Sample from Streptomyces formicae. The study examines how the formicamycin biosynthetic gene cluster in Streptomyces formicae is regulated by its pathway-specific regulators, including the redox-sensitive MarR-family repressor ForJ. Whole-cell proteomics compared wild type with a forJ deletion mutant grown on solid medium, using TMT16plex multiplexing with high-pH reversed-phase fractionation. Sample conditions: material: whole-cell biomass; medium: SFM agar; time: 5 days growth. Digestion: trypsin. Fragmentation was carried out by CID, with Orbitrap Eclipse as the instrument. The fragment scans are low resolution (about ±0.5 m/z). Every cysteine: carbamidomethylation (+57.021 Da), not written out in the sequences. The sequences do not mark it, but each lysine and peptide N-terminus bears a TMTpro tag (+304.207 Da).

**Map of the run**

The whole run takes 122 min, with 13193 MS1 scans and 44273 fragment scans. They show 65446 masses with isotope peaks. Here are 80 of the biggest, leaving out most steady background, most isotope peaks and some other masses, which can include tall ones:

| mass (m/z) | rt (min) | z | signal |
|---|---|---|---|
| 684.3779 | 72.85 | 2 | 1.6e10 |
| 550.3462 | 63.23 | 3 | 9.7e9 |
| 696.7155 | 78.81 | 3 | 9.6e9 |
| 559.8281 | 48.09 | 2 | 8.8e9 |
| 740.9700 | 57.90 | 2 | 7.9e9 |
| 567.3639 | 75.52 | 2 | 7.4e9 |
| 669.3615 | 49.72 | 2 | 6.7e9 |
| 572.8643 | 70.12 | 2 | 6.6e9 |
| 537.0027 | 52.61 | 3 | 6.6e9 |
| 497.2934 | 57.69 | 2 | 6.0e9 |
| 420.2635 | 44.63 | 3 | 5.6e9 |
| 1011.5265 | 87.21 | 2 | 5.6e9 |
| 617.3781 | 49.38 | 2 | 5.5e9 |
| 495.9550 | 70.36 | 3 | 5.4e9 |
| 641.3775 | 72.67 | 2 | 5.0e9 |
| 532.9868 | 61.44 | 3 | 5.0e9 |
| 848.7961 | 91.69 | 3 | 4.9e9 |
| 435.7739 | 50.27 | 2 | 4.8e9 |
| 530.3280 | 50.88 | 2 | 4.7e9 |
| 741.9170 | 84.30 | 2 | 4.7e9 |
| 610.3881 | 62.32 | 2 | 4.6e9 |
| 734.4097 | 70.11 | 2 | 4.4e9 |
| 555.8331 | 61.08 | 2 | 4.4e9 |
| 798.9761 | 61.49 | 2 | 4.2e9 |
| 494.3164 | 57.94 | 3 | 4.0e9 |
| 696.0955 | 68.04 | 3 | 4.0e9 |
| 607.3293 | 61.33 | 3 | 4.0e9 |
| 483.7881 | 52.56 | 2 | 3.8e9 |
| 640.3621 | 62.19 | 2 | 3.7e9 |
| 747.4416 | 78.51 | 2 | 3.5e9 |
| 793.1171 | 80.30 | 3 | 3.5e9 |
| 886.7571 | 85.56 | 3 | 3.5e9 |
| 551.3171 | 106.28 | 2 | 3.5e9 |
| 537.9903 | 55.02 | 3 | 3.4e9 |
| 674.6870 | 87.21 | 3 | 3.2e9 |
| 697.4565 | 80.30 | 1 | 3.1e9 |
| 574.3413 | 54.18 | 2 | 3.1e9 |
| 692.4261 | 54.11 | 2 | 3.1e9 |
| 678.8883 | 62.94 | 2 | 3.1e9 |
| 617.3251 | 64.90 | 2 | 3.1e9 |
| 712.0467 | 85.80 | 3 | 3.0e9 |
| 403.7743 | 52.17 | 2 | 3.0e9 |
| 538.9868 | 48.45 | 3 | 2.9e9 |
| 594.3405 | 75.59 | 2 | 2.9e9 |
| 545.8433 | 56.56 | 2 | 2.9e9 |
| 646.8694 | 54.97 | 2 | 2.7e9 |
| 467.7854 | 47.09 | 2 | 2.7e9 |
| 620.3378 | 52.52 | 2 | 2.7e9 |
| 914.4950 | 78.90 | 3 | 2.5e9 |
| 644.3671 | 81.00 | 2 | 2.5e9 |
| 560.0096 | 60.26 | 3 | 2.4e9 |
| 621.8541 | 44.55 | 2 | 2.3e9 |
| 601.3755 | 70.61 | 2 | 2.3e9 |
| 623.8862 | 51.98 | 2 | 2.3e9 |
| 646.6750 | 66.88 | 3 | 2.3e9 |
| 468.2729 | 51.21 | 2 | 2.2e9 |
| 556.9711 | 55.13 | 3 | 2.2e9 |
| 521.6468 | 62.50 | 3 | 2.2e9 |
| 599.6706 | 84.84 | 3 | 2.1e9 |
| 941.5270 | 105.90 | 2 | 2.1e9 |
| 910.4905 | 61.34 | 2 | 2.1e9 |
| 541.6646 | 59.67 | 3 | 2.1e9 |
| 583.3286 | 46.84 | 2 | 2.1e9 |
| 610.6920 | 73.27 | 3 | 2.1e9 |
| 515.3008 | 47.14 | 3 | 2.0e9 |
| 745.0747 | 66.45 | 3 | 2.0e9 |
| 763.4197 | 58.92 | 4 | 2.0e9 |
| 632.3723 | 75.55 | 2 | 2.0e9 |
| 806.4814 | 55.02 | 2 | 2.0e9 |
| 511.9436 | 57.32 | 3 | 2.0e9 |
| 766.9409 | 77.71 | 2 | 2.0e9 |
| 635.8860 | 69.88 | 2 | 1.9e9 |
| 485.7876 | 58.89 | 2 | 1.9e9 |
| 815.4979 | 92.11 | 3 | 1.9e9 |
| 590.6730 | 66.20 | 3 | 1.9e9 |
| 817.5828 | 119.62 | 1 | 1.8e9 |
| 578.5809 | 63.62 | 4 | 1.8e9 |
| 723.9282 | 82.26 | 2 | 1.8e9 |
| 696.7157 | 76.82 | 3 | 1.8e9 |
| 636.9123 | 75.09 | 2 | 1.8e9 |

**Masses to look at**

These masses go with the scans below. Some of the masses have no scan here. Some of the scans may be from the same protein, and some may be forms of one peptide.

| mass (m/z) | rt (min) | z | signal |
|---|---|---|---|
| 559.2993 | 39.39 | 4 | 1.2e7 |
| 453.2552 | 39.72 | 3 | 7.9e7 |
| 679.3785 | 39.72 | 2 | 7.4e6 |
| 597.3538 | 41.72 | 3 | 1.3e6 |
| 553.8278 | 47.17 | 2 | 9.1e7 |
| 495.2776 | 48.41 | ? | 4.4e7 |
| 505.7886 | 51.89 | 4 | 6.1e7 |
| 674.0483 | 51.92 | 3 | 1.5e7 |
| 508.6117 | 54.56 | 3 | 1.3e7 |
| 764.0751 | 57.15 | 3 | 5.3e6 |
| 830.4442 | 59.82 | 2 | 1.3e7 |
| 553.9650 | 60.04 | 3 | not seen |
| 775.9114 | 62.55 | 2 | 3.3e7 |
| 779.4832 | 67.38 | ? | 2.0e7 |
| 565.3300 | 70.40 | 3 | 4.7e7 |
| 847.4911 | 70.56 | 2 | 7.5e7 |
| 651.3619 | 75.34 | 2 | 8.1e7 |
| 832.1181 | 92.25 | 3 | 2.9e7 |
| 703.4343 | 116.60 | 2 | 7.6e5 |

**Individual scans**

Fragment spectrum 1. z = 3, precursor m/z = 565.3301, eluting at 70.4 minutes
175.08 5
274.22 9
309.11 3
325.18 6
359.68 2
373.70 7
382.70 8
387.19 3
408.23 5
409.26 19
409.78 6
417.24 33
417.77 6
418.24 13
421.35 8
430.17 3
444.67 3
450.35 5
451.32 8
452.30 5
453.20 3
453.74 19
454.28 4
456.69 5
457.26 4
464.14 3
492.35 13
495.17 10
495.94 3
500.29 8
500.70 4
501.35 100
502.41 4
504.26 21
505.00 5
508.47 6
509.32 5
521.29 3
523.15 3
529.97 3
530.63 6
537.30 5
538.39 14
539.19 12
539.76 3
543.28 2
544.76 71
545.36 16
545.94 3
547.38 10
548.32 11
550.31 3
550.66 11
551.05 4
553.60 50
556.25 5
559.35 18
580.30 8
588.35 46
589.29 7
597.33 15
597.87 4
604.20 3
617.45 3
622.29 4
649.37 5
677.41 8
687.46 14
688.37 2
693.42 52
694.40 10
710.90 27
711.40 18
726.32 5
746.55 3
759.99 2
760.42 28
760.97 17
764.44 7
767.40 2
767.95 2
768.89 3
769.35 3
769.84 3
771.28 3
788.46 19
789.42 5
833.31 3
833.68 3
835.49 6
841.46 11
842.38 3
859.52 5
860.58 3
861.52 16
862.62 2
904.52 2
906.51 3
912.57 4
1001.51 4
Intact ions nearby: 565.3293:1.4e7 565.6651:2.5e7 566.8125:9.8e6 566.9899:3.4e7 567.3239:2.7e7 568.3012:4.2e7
Likeliest peptide: TTGLSAATVSNIVR [high, 99%]
Fragment assignments:
m/z 175.08: y1
m/z 274.22: y2
m/z 387.19: y3
m/z 501.35: y4
m/z 588.35: y5
m/z 687.46: y6
m/z 788.46: y7
m/z 859.52: y8
m/z 677.41: b4
m/z 764.44: b5
m/z 835.49: b6
m/z 906.51: b7
m/z 453.74: b7 2+
m/z 504.26: b8 2+
m/z 553.60: b9 2+
m/z 597.33: b10 2+
m/z 710.90: b12 2+
m/z 760.42: b13 2+
m/z 544.76: b9-H2O 2+
m/z 559.35: parent-H2O 3+
m/z 502.41: y4 isotope
m/z 589.29: y5 isotope
m/z 688.37: y6 isotope
m/z 789.42: y7 isotope
m/z 860.58: y8 isotope

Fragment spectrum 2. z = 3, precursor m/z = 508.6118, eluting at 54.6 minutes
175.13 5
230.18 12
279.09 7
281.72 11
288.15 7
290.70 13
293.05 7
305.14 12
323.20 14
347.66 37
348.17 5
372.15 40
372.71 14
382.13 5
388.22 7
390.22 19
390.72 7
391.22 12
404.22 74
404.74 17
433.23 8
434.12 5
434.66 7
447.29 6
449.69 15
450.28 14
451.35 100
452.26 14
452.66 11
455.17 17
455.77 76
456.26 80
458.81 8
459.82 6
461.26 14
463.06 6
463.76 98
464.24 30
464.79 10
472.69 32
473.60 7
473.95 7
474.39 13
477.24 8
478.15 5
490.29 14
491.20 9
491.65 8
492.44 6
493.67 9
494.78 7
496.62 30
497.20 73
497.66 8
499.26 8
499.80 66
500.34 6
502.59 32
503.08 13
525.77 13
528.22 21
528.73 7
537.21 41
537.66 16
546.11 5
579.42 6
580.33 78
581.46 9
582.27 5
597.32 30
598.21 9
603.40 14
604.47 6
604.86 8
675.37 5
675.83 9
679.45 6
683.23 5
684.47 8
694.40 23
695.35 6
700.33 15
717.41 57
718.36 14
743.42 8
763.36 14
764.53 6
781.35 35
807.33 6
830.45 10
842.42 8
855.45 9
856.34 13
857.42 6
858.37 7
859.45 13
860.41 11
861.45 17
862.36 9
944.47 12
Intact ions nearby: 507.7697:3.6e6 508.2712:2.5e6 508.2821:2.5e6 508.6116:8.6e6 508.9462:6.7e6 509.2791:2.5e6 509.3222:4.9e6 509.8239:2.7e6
Likeliest peptide: EYPSYEK [high, 99%]
Fragment assignments:
m/z 451.35: y1
m/z 580.33: y2
m/z 743.42: y3
m/z 830.45: y4
m/z 597.32: b2
m/z 694.40: b3
m/z 781.35: b4
m/z 944.47: b5
m/z 472.69: b5 2+
m/z 537.21: b6 2+
m/z 763.36: b4-H2O
m/z 528.22: b6-H2O 2+
m/z 502.59: parent-H2O 3+
m/z 452.26: y1 isotope
m/z 581.46: y2 isotope
m/z 598.21: b2 isotope
m/z 695.35: b3 isotope
m/z 764.53: b4-H2O isotope

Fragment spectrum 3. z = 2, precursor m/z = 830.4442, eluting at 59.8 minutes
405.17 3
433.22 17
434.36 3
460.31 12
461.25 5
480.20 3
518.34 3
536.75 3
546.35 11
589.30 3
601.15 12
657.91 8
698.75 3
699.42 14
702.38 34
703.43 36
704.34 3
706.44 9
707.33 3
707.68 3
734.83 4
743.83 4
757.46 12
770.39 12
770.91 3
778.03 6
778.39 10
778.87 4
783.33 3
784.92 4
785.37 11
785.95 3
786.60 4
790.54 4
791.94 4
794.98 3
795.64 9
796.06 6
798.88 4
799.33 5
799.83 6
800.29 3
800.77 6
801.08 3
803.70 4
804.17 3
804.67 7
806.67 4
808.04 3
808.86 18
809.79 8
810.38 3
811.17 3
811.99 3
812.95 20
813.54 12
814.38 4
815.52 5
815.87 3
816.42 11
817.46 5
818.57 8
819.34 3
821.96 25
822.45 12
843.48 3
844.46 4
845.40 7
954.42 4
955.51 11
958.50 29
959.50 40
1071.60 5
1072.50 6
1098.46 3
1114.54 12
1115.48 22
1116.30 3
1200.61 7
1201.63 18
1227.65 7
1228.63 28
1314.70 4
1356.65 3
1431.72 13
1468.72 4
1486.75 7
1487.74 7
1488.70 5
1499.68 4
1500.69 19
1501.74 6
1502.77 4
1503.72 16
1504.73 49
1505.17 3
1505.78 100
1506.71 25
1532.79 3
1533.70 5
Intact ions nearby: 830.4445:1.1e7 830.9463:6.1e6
Likeliest peptide: QICHDLELTAR [high, 99%]
Fragment assignments:
m/z 460.31: y4
m/z 589.30: y5
m/z 702.38: y6
m/z 954.42: y8
m/z 1114.54: y9
m/z 1227.65: y10
m/z 433.22: b1
m/z 546.35: b2
m/z 706.44: b3
m/z 843.48: b4
m/z 958.50: b5
m/z 1071.60: b6
m/z 1200.61: b7
m/z 1468.72: b10-NH3
m/z 518.34: a2
m/z 815.52: a4
m/z 434.36: b1 isotope
m/z 707.33: b3 isotope

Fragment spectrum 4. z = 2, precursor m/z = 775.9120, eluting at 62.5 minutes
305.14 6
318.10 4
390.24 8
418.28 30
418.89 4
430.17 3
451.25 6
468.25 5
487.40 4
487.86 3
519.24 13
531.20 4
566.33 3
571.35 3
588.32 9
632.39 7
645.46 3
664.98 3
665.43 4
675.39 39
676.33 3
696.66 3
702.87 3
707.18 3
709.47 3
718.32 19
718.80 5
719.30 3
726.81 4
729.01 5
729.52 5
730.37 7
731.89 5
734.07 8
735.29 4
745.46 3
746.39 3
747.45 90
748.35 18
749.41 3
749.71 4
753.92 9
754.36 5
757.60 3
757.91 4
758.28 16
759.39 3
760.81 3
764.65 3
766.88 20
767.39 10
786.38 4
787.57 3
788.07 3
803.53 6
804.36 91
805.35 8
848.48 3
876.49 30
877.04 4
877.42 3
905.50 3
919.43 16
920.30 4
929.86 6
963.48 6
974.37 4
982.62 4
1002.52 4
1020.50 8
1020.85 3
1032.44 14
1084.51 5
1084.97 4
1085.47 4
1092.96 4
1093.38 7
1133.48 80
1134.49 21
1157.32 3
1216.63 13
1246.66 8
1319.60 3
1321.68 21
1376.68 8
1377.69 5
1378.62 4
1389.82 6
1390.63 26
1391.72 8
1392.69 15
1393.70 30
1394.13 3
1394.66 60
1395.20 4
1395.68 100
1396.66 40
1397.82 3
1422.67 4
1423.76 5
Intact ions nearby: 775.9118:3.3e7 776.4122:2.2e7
Likeliest peptide: ITLDESGPVCR [high, 99%]
Fragment assignments:
m/z 531.20: y4
m/z 588.32: y5
m/z 675.39: y6
m/z 804.36: y7
m/z 919.43: y8
m/z 1032.44: y9
m/z 1133.48: y10
m/z 418.28: b1
m/z 519.24: b2
m/z 632.39: b3
m/z 747.45: b4
m/z 876.49: b5
m/z 963.48: b6
m/z 1020.50: b7
m/z 1216.63: b9
m/z 1376.68: b10
m/z 318.10: y2-NH3
m/z 571.35: y5-NH3
m/z 786.38: y7-H2O
m/z 729.52: b4-H2O
m/z 1002.52: b7-H2O
m/z 390.24: a1
m/z 848.48: a5
m/z 766.88: parent-H2O 2+
m/z 676.33: y6 isotope
m/z 748.35: b4 isotope
m/z 805.35: y7 isotope
m/z 920.30: y8 isotope
m/z 1134.49: y10 isotope
m/z 1377.69: b10 isotope

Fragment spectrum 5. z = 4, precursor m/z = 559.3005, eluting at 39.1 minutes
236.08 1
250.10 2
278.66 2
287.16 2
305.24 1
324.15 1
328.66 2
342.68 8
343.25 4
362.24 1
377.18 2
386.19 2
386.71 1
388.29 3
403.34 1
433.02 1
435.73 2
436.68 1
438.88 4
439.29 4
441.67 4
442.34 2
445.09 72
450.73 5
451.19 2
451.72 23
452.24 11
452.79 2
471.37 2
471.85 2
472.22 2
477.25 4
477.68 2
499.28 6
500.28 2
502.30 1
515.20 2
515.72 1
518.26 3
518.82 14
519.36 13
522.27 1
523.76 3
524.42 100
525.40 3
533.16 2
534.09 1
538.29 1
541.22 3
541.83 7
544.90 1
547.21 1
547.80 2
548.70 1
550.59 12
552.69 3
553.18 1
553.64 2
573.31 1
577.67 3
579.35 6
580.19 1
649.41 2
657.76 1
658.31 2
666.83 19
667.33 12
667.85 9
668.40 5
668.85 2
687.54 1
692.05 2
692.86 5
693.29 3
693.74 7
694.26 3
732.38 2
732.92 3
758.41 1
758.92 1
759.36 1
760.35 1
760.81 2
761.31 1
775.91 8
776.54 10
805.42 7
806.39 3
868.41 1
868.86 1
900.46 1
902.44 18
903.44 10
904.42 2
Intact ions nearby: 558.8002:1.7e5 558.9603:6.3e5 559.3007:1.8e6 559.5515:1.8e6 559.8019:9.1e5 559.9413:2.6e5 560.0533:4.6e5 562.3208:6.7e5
Likeliest peptide: GHGQSEKPPEGPYSR [high, 99%]
Fragment assignments:
m/z 579.35: y5
m/z 805.42: y7
m/z 902.44: y8
m/z 451.72: y8 2+
m/z 732.38: y10 2+
m/z 775.91: y11 2+
m/z 499.28: b2
m/z 666.83: b7 2+
m/z 445.09: b7 3+
m/z 500.28: b2 isotope
m/z 580.19: y5 isotope
m/z 806.39: y7 isotope
m/z 903.44: y8 isotope

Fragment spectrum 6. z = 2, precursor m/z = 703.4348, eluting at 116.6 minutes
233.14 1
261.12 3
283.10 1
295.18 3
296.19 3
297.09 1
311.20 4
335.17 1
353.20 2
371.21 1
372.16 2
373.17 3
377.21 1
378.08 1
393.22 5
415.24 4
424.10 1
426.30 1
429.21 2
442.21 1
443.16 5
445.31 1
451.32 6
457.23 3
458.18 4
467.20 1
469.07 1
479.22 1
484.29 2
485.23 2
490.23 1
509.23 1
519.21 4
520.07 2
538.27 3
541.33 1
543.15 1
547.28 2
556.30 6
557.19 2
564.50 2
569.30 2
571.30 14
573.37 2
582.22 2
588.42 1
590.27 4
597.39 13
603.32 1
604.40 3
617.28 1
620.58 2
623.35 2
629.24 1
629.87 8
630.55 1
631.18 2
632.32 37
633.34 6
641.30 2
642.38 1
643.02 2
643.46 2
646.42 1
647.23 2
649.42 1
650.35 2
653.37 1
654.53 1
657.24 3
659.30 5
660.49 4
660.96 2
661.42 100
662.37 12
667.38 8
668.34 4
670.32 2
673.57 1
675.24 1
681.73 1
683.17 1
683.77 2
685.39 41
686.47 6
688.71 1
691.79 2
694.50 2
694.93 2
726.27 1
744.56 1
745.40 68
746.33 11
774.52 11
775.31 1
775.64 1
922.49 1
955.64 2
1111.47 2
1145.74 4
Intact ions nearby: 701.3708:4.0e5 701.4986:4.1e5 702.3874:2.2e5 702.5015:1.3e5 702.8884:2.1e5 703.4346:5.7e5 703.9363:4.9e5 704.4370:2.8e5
Likeliest peptide: unassigned

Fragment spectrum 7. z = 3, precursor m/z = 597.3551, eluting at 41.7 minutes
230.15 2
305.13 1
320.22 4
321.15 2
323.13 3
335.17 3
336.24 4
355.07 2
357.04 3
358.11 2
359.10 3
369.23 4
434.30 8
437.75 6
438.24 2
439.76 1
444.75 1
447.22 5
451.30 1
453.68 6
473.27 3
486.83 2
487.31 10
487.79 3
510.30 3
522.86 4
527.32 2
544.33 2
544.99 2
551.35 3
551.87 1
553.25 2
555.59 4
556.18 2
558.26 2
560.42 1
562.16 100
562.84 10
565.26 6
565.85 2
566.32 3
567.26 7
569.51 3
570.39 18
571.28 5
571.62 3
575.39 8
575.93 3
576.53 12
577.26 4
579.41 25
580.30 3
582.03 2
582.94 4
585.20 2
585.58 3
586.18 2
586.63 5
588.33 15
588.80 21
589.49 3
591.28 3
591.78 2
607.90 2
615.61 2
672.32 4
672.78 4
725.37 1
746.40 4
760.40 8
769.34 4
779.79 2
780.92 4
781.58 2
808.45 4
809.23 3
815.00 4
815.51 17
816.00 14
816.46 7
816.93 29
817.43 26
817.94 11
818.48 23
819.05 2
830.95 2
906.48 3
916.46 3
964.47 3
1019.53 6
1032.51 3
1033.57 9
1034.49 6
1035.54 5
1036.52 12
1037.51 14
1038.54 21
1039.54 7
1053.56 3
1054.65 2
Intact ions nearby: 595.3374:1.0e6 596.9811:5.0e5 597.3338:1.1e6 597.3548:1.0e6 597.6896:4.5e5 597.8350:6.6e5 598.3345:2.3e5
Likeliest peptide: KHVAGIEGASGR [fairly high, 90%]
Fragment assignments:
m/z 447.22: y5
m/z 576.53: y6
m/z 746.40: y8
m/z 817.43: y9
m/z 916.46: y10
m/z 1053.56: y11
m/z 487.31: b3 2+
m/z 1036.52: y11-NH3
m/z 1054.65: y11 isotope

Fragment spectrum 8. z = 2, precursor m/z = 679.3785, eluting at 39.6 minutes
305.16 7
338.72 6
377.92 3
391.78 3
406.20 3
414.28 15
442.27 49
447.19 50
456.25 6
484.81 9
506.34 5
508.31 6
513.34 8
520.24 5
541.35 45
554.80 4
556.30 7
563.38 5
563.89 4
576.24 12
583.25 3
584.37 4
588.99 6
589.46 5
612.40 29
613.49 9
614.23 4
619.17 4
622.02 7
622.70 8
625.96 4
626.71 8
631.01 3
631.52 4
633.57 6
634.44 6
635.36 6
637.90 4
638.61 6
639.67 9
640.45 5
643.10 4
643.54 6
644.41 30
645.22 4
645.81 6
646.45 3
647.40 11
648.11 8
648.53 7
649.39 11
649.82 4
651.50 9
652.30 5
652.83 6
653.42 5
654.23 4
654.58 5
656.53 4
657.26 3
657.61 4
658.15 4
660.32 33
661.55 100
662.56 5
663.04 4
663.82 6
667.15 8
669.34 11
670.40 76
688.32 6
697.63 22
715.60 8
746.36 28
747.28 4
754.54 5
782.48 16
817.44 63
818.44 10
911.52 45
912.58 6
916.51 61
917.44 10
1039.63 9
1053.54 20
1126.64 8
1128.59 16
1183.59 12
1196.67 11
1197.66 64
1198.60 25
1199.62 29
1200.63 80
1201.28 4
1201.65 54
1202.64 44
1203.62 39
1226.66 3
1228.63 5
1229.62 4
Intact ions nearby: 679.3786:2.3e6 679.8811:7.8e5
Relative to scan 7, the neutral mass is about 432.30 Da lighter. The peaks in common include scan 7's y5, y6, y8, y9 and y10.
Likeliest peptide: HVAGIEGASGR [high, 99%]
Fragment assignments:
m/z 447.19: y5
m/z 576.24: y6
m/z 746.36: y8
m/z 817.44: y9
m/z 916.51: y10
m/z 442.27: b1
m/z 541.35: b2
m/z 612.40: b3
m/z 669.34: b4
m/z 782.48: b5
m/z 911.52: b6
m/z 484.81: b7 2+
m/z 1039.63: b8
m/z 1126.64: b9
m/z 1183.59: b10
m/z 651.50: b4-H2O
m/z 414.28: a1
m/z 513.34: a2
m/z 584.37: a3
m/z 670.40: parent-H2O 2+
m/z 613.49: b3 isotope
m/z 747.28: y8 isotope
m/z 818.44: y9 isotope
m/z 912.58: b6 isotope
m/z 917.44: y10 isotope

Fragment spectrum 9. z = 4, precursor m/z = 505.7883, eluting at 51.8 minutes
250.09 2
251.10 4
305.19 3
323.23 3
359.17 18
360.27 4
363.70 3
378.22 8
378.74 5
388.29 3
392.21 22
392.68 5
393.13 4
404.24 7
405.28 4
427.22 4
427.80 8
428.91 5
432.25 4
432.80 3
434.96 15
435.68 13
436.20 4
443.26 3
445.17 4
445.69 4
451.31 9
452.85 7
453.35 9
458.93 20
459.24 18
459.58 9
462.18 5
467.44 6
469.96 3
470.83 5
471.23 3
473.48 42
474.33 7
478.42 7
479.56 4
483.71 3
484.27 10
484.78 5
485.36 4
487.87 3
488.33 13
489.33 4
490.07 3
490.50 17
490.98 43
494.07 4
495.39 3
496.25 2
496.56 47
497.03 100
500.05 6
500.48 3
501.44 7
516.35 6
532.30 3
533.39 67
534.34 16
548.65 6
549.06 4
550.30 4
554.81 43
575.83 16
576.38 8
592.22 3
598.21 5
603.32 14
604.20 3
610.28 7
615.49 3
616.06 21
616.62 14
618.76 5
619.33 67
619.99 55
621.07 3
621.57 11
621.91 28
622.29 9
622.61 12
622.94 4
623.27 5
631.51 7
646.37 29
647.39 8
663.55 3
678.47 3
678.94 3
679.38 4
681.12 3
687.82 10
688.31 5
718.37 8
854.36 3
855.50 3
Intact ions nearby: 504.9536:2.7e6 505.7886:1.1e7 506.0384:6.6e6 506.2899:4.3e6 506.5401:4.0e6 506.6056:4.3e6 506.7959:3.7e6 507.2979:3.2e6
Likeliest peptide: VELHSKDEDLAR [high, 99%]
Fragment assignments:
m/z 359.17: y3
m/z 603.32: y5
m/z 718.37: y6
m/z 575.83: y7 2+
m/z 619.33: y8 2+
m/z 687.82: y9 2+
m/z 459.24: y9 3+
m/z 497.03: y10 3+
m/z 404.24: b1
m/z 533.39: b2
m/z 646.37: b3
m/z 392.21: b4 2+
m/z 435.68: b5 2+
m/z 473.48: b7 3+
m/z 554.81: b9 3+
m/z 360.27: y3 isotope
m/z 534.34: b2 isotope
m/z 604.20: y5 isotope
m/z 647.39: b3 isotope

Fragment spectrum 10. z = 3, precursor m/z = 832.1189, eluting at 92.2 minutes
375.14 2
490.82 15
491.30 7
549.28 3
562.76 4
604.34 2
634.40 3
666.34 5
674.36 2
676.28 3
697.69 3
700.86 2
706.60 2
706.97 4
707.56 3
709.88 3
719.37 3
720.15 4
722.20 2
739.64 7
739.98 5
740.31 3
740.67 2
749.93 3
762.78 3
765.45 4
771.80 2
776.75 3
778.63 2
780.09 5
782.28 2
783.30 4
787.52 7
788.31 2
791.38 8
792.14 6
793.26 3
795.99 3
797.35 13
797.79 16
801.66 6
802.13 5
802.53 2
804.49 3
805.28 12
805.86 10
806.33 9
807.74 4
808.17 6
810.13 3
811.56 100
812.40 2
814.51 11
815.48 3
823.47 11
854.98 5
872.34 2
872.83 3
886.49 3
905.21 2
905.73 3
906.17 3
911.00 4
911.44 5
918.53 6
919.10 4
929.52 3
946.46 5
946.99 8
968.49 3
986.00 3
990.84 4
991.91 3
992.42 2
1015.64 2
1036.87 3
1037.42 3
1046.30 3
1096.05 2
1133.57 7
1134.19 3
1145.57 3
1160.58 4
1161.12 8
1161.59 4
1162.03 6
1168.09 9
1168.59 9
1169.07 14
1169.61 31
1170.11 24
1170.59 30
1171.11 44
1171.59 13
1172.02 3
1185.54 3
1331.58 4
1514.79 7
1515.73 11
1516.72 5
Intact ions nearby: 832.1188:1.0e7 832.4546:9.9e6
Likeliest peptide: KQDSGPEEEVLAWIER [fairly high, 90%]
Fragment assignments:
m/z 674.36: y5
m/z 787.52: y6
m/z 886.49: y7
m/z 1015.64: y8
m/z 1514.79: y13
m/z 490.82: b3 2+
m/z 805.28: b9 2+

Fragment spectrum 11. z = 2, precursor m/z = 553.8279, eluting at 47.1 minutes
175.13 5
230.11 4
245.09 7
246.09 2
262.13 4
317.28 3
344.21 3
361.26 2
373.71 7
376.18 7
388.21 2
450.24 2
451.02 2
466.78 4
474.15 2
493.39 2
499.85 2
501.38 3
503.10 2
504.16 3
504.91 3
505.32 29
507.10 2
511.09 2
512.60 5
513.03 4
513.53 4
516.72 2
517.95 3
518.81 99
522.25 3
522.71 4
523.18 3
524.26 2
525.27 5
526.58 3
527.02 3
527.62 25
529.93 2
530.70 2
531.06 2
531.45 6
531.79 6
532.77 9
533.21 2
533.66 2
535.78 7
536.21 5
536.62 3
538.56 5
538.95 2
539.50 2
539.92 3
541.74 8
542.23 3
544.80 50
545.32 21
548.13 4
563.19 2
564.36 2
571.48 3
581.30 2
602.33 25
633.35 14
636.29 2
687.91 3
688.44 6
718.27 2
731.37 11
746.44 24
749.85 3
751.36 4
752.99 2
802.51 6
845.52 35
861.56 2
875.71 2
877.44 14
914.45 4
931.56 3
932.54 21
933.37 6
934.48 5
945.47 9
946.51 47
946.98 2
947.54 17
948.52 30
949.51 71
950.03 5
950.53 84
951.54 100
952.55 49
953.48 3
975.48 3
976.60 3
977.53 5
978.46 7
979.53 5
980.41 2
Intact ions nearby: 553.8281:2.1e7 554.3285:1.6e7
Likeliest peptide: AEQLVSR [high, 99%]
Fragment assignments:
m/z 175.13: y1
m/z 262.13: y2
m/z 361.26: y3
m/z 602.33: y5
m/z 731.37: y6
m/z 376.18: b1
m/z 505.32: b2
m/z 633.35: b3
m/z 746.44: b4
m/z 845.52: b5
m/z 932.54: b6
m/z 245.09: y2-NH3
m/z 344.21: y3-NH3
m/z 914.45: b6-H2O
m/z 544.80: parent-H2O 2+
m/z 933.37: b6 isotope

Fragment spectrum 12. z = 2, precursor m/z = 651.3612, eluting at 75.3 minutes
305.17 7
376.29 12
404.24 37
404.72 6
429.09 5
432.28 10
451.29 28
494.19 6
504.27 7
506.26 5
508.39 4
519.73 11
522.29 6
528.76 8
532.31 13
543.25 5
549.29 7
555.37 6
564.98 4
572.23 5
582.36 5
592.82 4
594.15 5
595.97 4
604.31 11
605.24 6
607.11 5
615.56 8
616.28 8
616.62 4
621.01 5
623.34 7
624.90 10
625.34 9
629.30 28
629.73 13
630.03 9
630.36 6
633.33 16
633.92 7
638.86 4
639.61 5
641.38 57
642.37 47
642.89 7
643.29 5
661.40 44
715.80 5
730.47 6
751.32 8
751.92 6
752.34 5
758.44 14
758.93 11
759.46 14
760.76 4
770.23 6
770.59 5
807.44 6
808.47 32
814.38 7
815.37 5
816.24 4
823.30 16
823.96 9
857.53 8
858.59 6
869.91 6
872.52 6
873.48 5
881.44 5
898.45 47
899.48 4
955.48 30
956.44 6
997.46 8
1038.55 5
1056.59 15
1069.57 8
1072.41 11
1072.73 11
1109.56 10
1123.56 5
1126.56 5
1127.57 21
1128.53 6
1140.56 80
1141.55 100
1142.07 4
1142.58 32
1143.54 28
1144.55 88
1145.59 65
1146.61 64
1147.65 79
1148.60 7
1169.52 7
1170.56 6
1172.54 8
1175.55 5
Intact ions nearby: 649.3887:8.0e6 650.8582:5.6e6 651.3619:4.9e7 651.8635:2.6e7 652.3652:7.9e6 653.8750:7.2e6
Likeliest peptide: VQEFFTAR [high, 99%]
Fragment assignments:
m/z 494.19: y4
m/z 641.38: y5
m/z 898.45: y7
m/z 404.24: b1
m/z 532.31: b2
m/z 661.40: b3
m/z 808.47: b4
m/z 955.48: b5
m/z 1056.59: b6
m/z 1127.57: b7
m/z 623.34: y5-H2O
m/z 881.44: y7-NH3
m/z 1038.55: b6-H2O
m/z 1109.56: b7-H2O
m/z 376.29: a1
m/z 504.27: a2
m/z 633.33: a3
m/z 899.48: y7 isotope
m/z 956.44: b5 isotope
m/z 1128.53: b7 isotope

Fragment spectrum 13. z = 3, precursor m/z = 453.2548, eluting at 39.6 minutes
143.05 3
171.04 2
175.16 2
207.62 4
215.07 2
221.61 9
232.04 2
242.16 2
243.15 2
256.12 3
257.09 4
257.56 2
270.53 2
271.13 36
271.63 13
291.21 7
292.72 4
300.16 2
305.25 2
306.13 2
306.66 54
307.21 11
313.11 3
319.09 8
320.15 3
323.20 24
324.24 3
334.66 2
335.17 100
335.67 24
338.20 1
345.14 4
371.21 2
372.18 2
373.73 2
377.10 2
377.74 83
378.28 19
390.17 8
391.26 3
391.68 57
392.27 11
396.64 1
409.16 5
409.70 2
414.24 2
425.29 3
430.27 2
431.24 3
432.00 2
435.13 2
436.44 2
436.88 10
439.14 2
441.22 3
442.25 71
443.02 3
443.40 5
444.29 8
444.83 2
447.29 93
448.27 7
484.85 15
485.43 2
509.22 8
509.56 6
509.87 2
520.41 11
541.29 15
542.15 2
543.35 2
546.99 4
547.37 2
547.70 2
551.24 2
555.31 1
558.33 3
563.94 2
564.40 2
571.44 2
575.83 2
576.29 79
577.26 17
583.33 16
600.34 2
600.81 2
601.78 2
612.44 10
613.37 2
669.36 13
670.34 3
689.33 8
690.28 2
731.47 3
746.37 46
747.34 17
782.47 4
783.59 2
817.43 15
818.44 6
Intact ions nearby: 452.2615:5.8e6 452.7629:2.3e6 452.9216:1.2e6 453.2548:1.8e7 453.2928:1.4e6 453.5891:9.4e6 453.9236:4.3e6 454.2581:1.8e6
Same neutral mass as scan 8, at another charge and at about the same time. Recurring here: that scan's b2, b3, b4, b5, b7 2+, y6, y8 and y9.
Likeliest peptide: HVAGIEGASGR [high, 99%]
Fragment assignments:
m/z 232.04: y2
m/z 319.09: y3
m/z 390.17: y4
m/z 576.29: y6
m/z 689.33: y7
m/z 345.14: y7 2+
m/z 746.37: y8
m/z 817.43: y9
m/z 442.25: b1
m/z 221.61: b1 2+
m/z 541.29: b2
m/z 271.13: b2 2+
m/z 612.44: b3
m/z 306.66: b3 2+
m/z 669.36: b4
m/z 335.17: b4 2+
m/z 782.47: b5
m/z 391.68: b5 2+
m/z 484.85: b7 2+
m/z 520.41: b8 2+
m/z 583.33: b10-H2O 2+
m/z 414.24: a1
m/z 391.26: y4 isotope
m/z 542.15: b2 isotope
m/z 577.26: y6 isotope
m/z 613.37: b3 isotope
m/z 670.34: b4 isotope
m/z 690.28: y7 isotope
m/z 747.34: y8 isotope
m/z 783.59: b5 isotope
m/z 818.44: y9 isotope

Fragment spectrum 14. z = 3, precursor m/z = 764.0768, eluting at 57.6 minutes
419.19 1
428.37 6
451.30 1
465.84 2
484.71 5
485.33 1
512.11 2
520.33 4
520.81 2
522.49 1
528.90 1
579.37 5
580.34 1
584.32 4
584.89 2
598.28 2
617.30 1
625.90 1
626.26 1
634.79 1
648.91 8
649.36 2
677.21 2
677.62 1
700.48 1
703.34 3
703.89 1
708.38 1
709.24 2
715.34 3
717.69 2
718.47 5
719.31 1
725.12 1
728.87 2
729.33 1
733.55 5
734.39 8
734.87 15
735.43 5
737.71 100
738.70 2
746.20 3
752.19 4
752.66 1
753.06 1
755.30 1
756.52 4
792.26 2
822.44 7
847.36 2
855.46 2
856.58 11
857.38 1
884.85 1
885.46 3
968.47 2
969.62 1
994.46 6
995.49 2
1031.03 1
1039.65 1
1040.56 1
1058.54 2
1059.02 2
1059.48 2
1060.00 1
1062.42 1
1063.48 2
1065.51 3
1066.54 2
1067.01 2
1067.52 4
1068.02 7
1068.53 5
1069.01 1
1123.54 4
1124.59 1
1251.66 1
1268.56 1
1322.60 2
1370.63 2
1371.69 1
Likeliest peptide: AQLTHLAQEGDGGEGKA [fairly high, 90%]
Fragment assignments:
m/z 579.37: y3
m/z 822.44: y6
m/z 994.46: y8
m/z 1123.54: y9
m/z 1322.60: y11
m/z 718.47: b4
m/z 428.37: b5 2+
m/z 968.47: b6
m/z 520.33: b7 2+
m/z 584.32: b8 2+
m/z 648.91: b9 2+
m/z 734.87: b11 2+
m/z 856.58: b14 2+
m/z 847.36: b14-H2O 2+
m/z 580.34: y3 isotope
m/z 719.31: b4 isotope
m/z 969.62: b6 isotope
m/z 995.49: y8 isotope
m/z 1124.59: y9 isotope

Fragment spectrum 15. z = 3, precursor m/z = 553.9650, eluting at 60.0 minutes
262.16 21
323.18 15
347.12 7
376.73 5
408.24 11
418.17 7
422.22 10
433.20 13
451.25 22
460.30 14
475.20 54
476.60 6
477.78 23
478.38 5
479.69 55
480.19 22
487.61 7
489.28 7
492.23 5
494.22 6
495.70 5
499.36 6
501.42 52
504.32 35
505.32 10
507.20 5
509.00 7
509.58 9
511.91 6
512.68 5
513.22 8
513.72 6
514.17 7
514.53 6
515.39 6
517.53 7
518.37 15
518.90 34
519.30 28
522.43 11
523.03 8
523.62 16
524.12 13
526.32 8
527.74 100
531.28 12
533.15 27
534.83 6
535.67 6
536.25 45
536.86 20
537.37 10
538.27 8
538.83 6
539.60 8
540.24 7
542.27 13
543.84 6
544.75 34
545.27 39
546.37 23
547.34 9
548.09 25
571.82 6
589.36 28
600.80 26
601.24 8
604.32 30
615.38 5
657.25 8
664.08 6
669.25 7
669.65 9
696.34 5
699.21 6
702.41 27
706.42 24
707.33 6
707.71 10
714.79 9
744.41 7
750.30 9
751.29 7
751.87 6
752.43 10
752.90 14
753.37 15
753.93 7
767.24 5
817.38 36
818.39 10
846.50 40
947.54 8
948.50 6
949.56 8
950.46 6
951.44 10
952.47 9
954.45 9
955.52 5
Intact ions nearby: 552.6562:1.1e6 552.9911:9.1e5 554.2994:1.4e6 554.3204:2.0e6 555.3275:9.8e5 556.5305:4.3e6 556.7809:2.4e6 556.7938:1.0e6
Same neutral mass as scan 3, at another charge and at about the same time. The peaks in common include scan 3's b1, b3, y4, y5, y6 and y8.
Likeliest peptide: QICHDLELTAR [high, 99%]
Fragment assignments:
m/z 347.12: y3
m/z 460.30: y4
m/z 589.36: y5
m/z 702.41: y6
m/z 817.38: y7
m/z 954.45: y8
m/z 477.78: y8 2+
m/z 433.20: b1
m/z 706.42: b3
m/z 422.22: b4 2+
m/z 479.69: b5 2+
m/z 536.25: b6 2+
m/z 600.80: b7 2+
m/z 518.37: a2
m/z 548.09: parent-H2O 3+
m/z 707.33: b3 isotope
m/z 818.39: y7 isotope
m/z 955.52: y8 isotope

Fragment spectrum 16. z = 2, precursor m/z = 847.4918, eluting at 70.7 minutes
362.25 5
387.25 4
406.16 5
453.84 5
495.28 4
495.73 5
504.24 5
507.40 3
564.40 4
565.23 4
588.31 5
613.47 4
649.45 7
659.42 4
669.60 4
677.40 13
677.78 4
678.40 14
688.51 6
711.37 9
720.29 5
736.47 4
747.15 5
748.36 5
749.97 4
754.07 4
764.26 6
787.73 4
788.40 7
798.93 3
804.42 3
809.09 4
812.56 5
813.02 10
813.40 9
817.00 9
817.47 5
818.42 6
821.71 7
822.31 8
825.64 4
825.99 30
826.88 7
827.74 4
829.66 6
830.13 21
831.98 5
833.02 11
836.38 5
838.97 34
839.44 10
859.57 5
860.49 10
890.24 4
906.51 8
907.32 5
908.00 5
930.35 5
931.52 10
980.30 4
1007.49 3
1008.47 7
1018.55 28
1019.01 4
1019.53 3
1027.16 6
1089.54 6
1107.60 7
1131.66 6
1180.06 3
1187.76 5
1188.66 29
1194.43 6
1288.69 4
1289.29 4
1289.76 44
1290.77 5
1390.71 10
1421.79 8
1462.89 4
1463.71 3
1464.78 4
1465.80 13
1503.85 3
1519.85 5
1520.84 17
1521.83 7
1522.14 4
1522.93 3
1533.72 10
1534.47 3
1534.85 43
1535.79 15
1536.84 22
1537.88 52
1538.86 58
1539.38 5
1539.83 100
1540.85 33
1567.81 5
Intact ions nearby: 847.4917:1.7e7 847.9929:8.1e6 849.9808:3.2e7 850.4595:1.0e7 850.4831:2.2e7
The same neutral mass as scan 1, in a different charge state and at about the same time. Shared peaks include scan 1's b4, b7, y3, y5, y7 and y8.
Likeliest peptide: TTGLSAATVSNIVR [fairly high, 90%]
Fragment assignments:
m/z 387.25: y3
m/z 588.31: y5
m/z 788.40: y7
m/z 859.57: y8
m/z 1187.76: y12
m/z 1288.69: y13
m/z 406.16: b1
m/z 507.40: b2
m/z 564.40: b3
m/z 677.40: b4
m/z 906.51: b7
m/z 1007.49: b8
m/z 1519.85: b13
m/z 659.42: b4-H2O
m/z 817.47: b6-H2O
m/z 1289.76: b11-H2O
m/z 649.45: a4
m/z 736.47: a5
m/z 838.97: parent-H2O 2+
m/z 839.44: parent-NH3 2+
m/z 907.32: b7 isotope

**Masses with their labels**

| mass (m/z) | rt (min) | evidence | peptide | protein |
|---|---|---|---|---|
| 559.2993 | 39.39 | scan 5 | GHGQSEKPPEGPYSR | Alpha/beta hydrolase fold (A0A291Q9W6) |
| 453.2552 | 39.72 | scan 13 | HVAGIEGASGR | UDP-glucose 6-dehydrogenase (A0A291Q9N8) |
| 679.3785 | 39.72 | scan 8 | HVAGIEGASGR | UDP-glucose 6-dehydrogenase (A0A291Q9N8) |
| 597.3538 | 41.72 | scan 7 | KHVAGIEGASGR | UDP-glucose 6-dehydrogenase (A0A291Q9N8) |
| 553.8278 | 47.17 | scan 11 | AEQLVSR | N-acetylmannosamine kinase (A0A291QHB2) |
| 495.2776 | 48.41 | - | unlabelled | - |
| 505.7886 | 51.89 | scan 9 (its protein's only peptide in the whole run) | VELHSKDEDLAR | TIR domain-containing protein (A0A291Q477) (rests on one peptide) |
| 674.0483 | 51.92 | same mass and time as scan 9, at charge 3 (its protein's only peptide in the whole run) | VELHSKDEDLAR | TIR domain-containing protein (A0A291Q477) (rests on one peptide) |
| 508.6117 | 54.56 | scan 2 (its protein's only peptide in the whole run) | EYPSYEK | ABC transporter (Iron.B12.siderophore.hemin), periplasmic substrate-binding component (A0A291Q8E2) (rests on one peptide) |
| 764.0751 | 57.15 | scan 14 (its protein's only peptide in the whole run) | AQLTHLAQEGDGGEGKA | ABC-type quaternary amine transporter (A0A291Q8P9) (rests on one peptide) |
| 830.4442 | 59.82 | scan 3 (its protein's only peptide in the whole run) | QICHDLELTAR | Phytanoyl-CoA dioxygenase (A0A291QK82) (rests on one peptide) |
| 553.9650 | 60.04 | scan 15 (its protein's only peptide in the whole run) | QICHDLELTAR | Phytanoyl-CoA dioxygenase (A0A291QK82) (rests on one peptide) |
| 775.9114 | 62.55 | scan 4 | ITLDESGPVCR | N-acetylmannosamine kinase (A0A291QHB2) |
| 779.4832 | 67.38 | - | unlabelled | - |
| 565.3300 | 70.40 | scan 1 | TTGLSAATVSNIVR | N-acetylmannosamine kinase (A0A291QHB2) |
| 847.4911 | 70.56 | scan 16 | TTGLSAATVSNIVR | N-acetylmannosamine kinase (A0A291QHB2) |
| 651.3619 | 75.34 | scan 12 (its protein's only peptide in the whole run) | VQEFFTAR | Putative methyltransferase (A0A291Q1G1) (rests on one peptide) |
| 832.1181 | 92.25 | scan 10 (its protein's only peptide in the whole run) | KQDSGPEEEVLAWIER | HTH marR-type domain-containing protein (A0A291QMB7) (rests on one peptide) |
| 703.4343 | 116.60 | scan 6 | unlabelled | - |

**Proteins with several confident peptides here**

- Scans 1, 4, 11 and 16: 3 peptides of N-acetylmannosamine kinase (KY5_6182, A0A291QHB2). These scans cover residues 36-49, 123-129 and 243-253 of its 399 residues.
- Scans 7, 8 and 13: 2 peptides of UDP-glucose 6-dehydrogenase (KY5_3218c, A0A291Q9N8). These scans cover residues 59-70 of its 447 residues.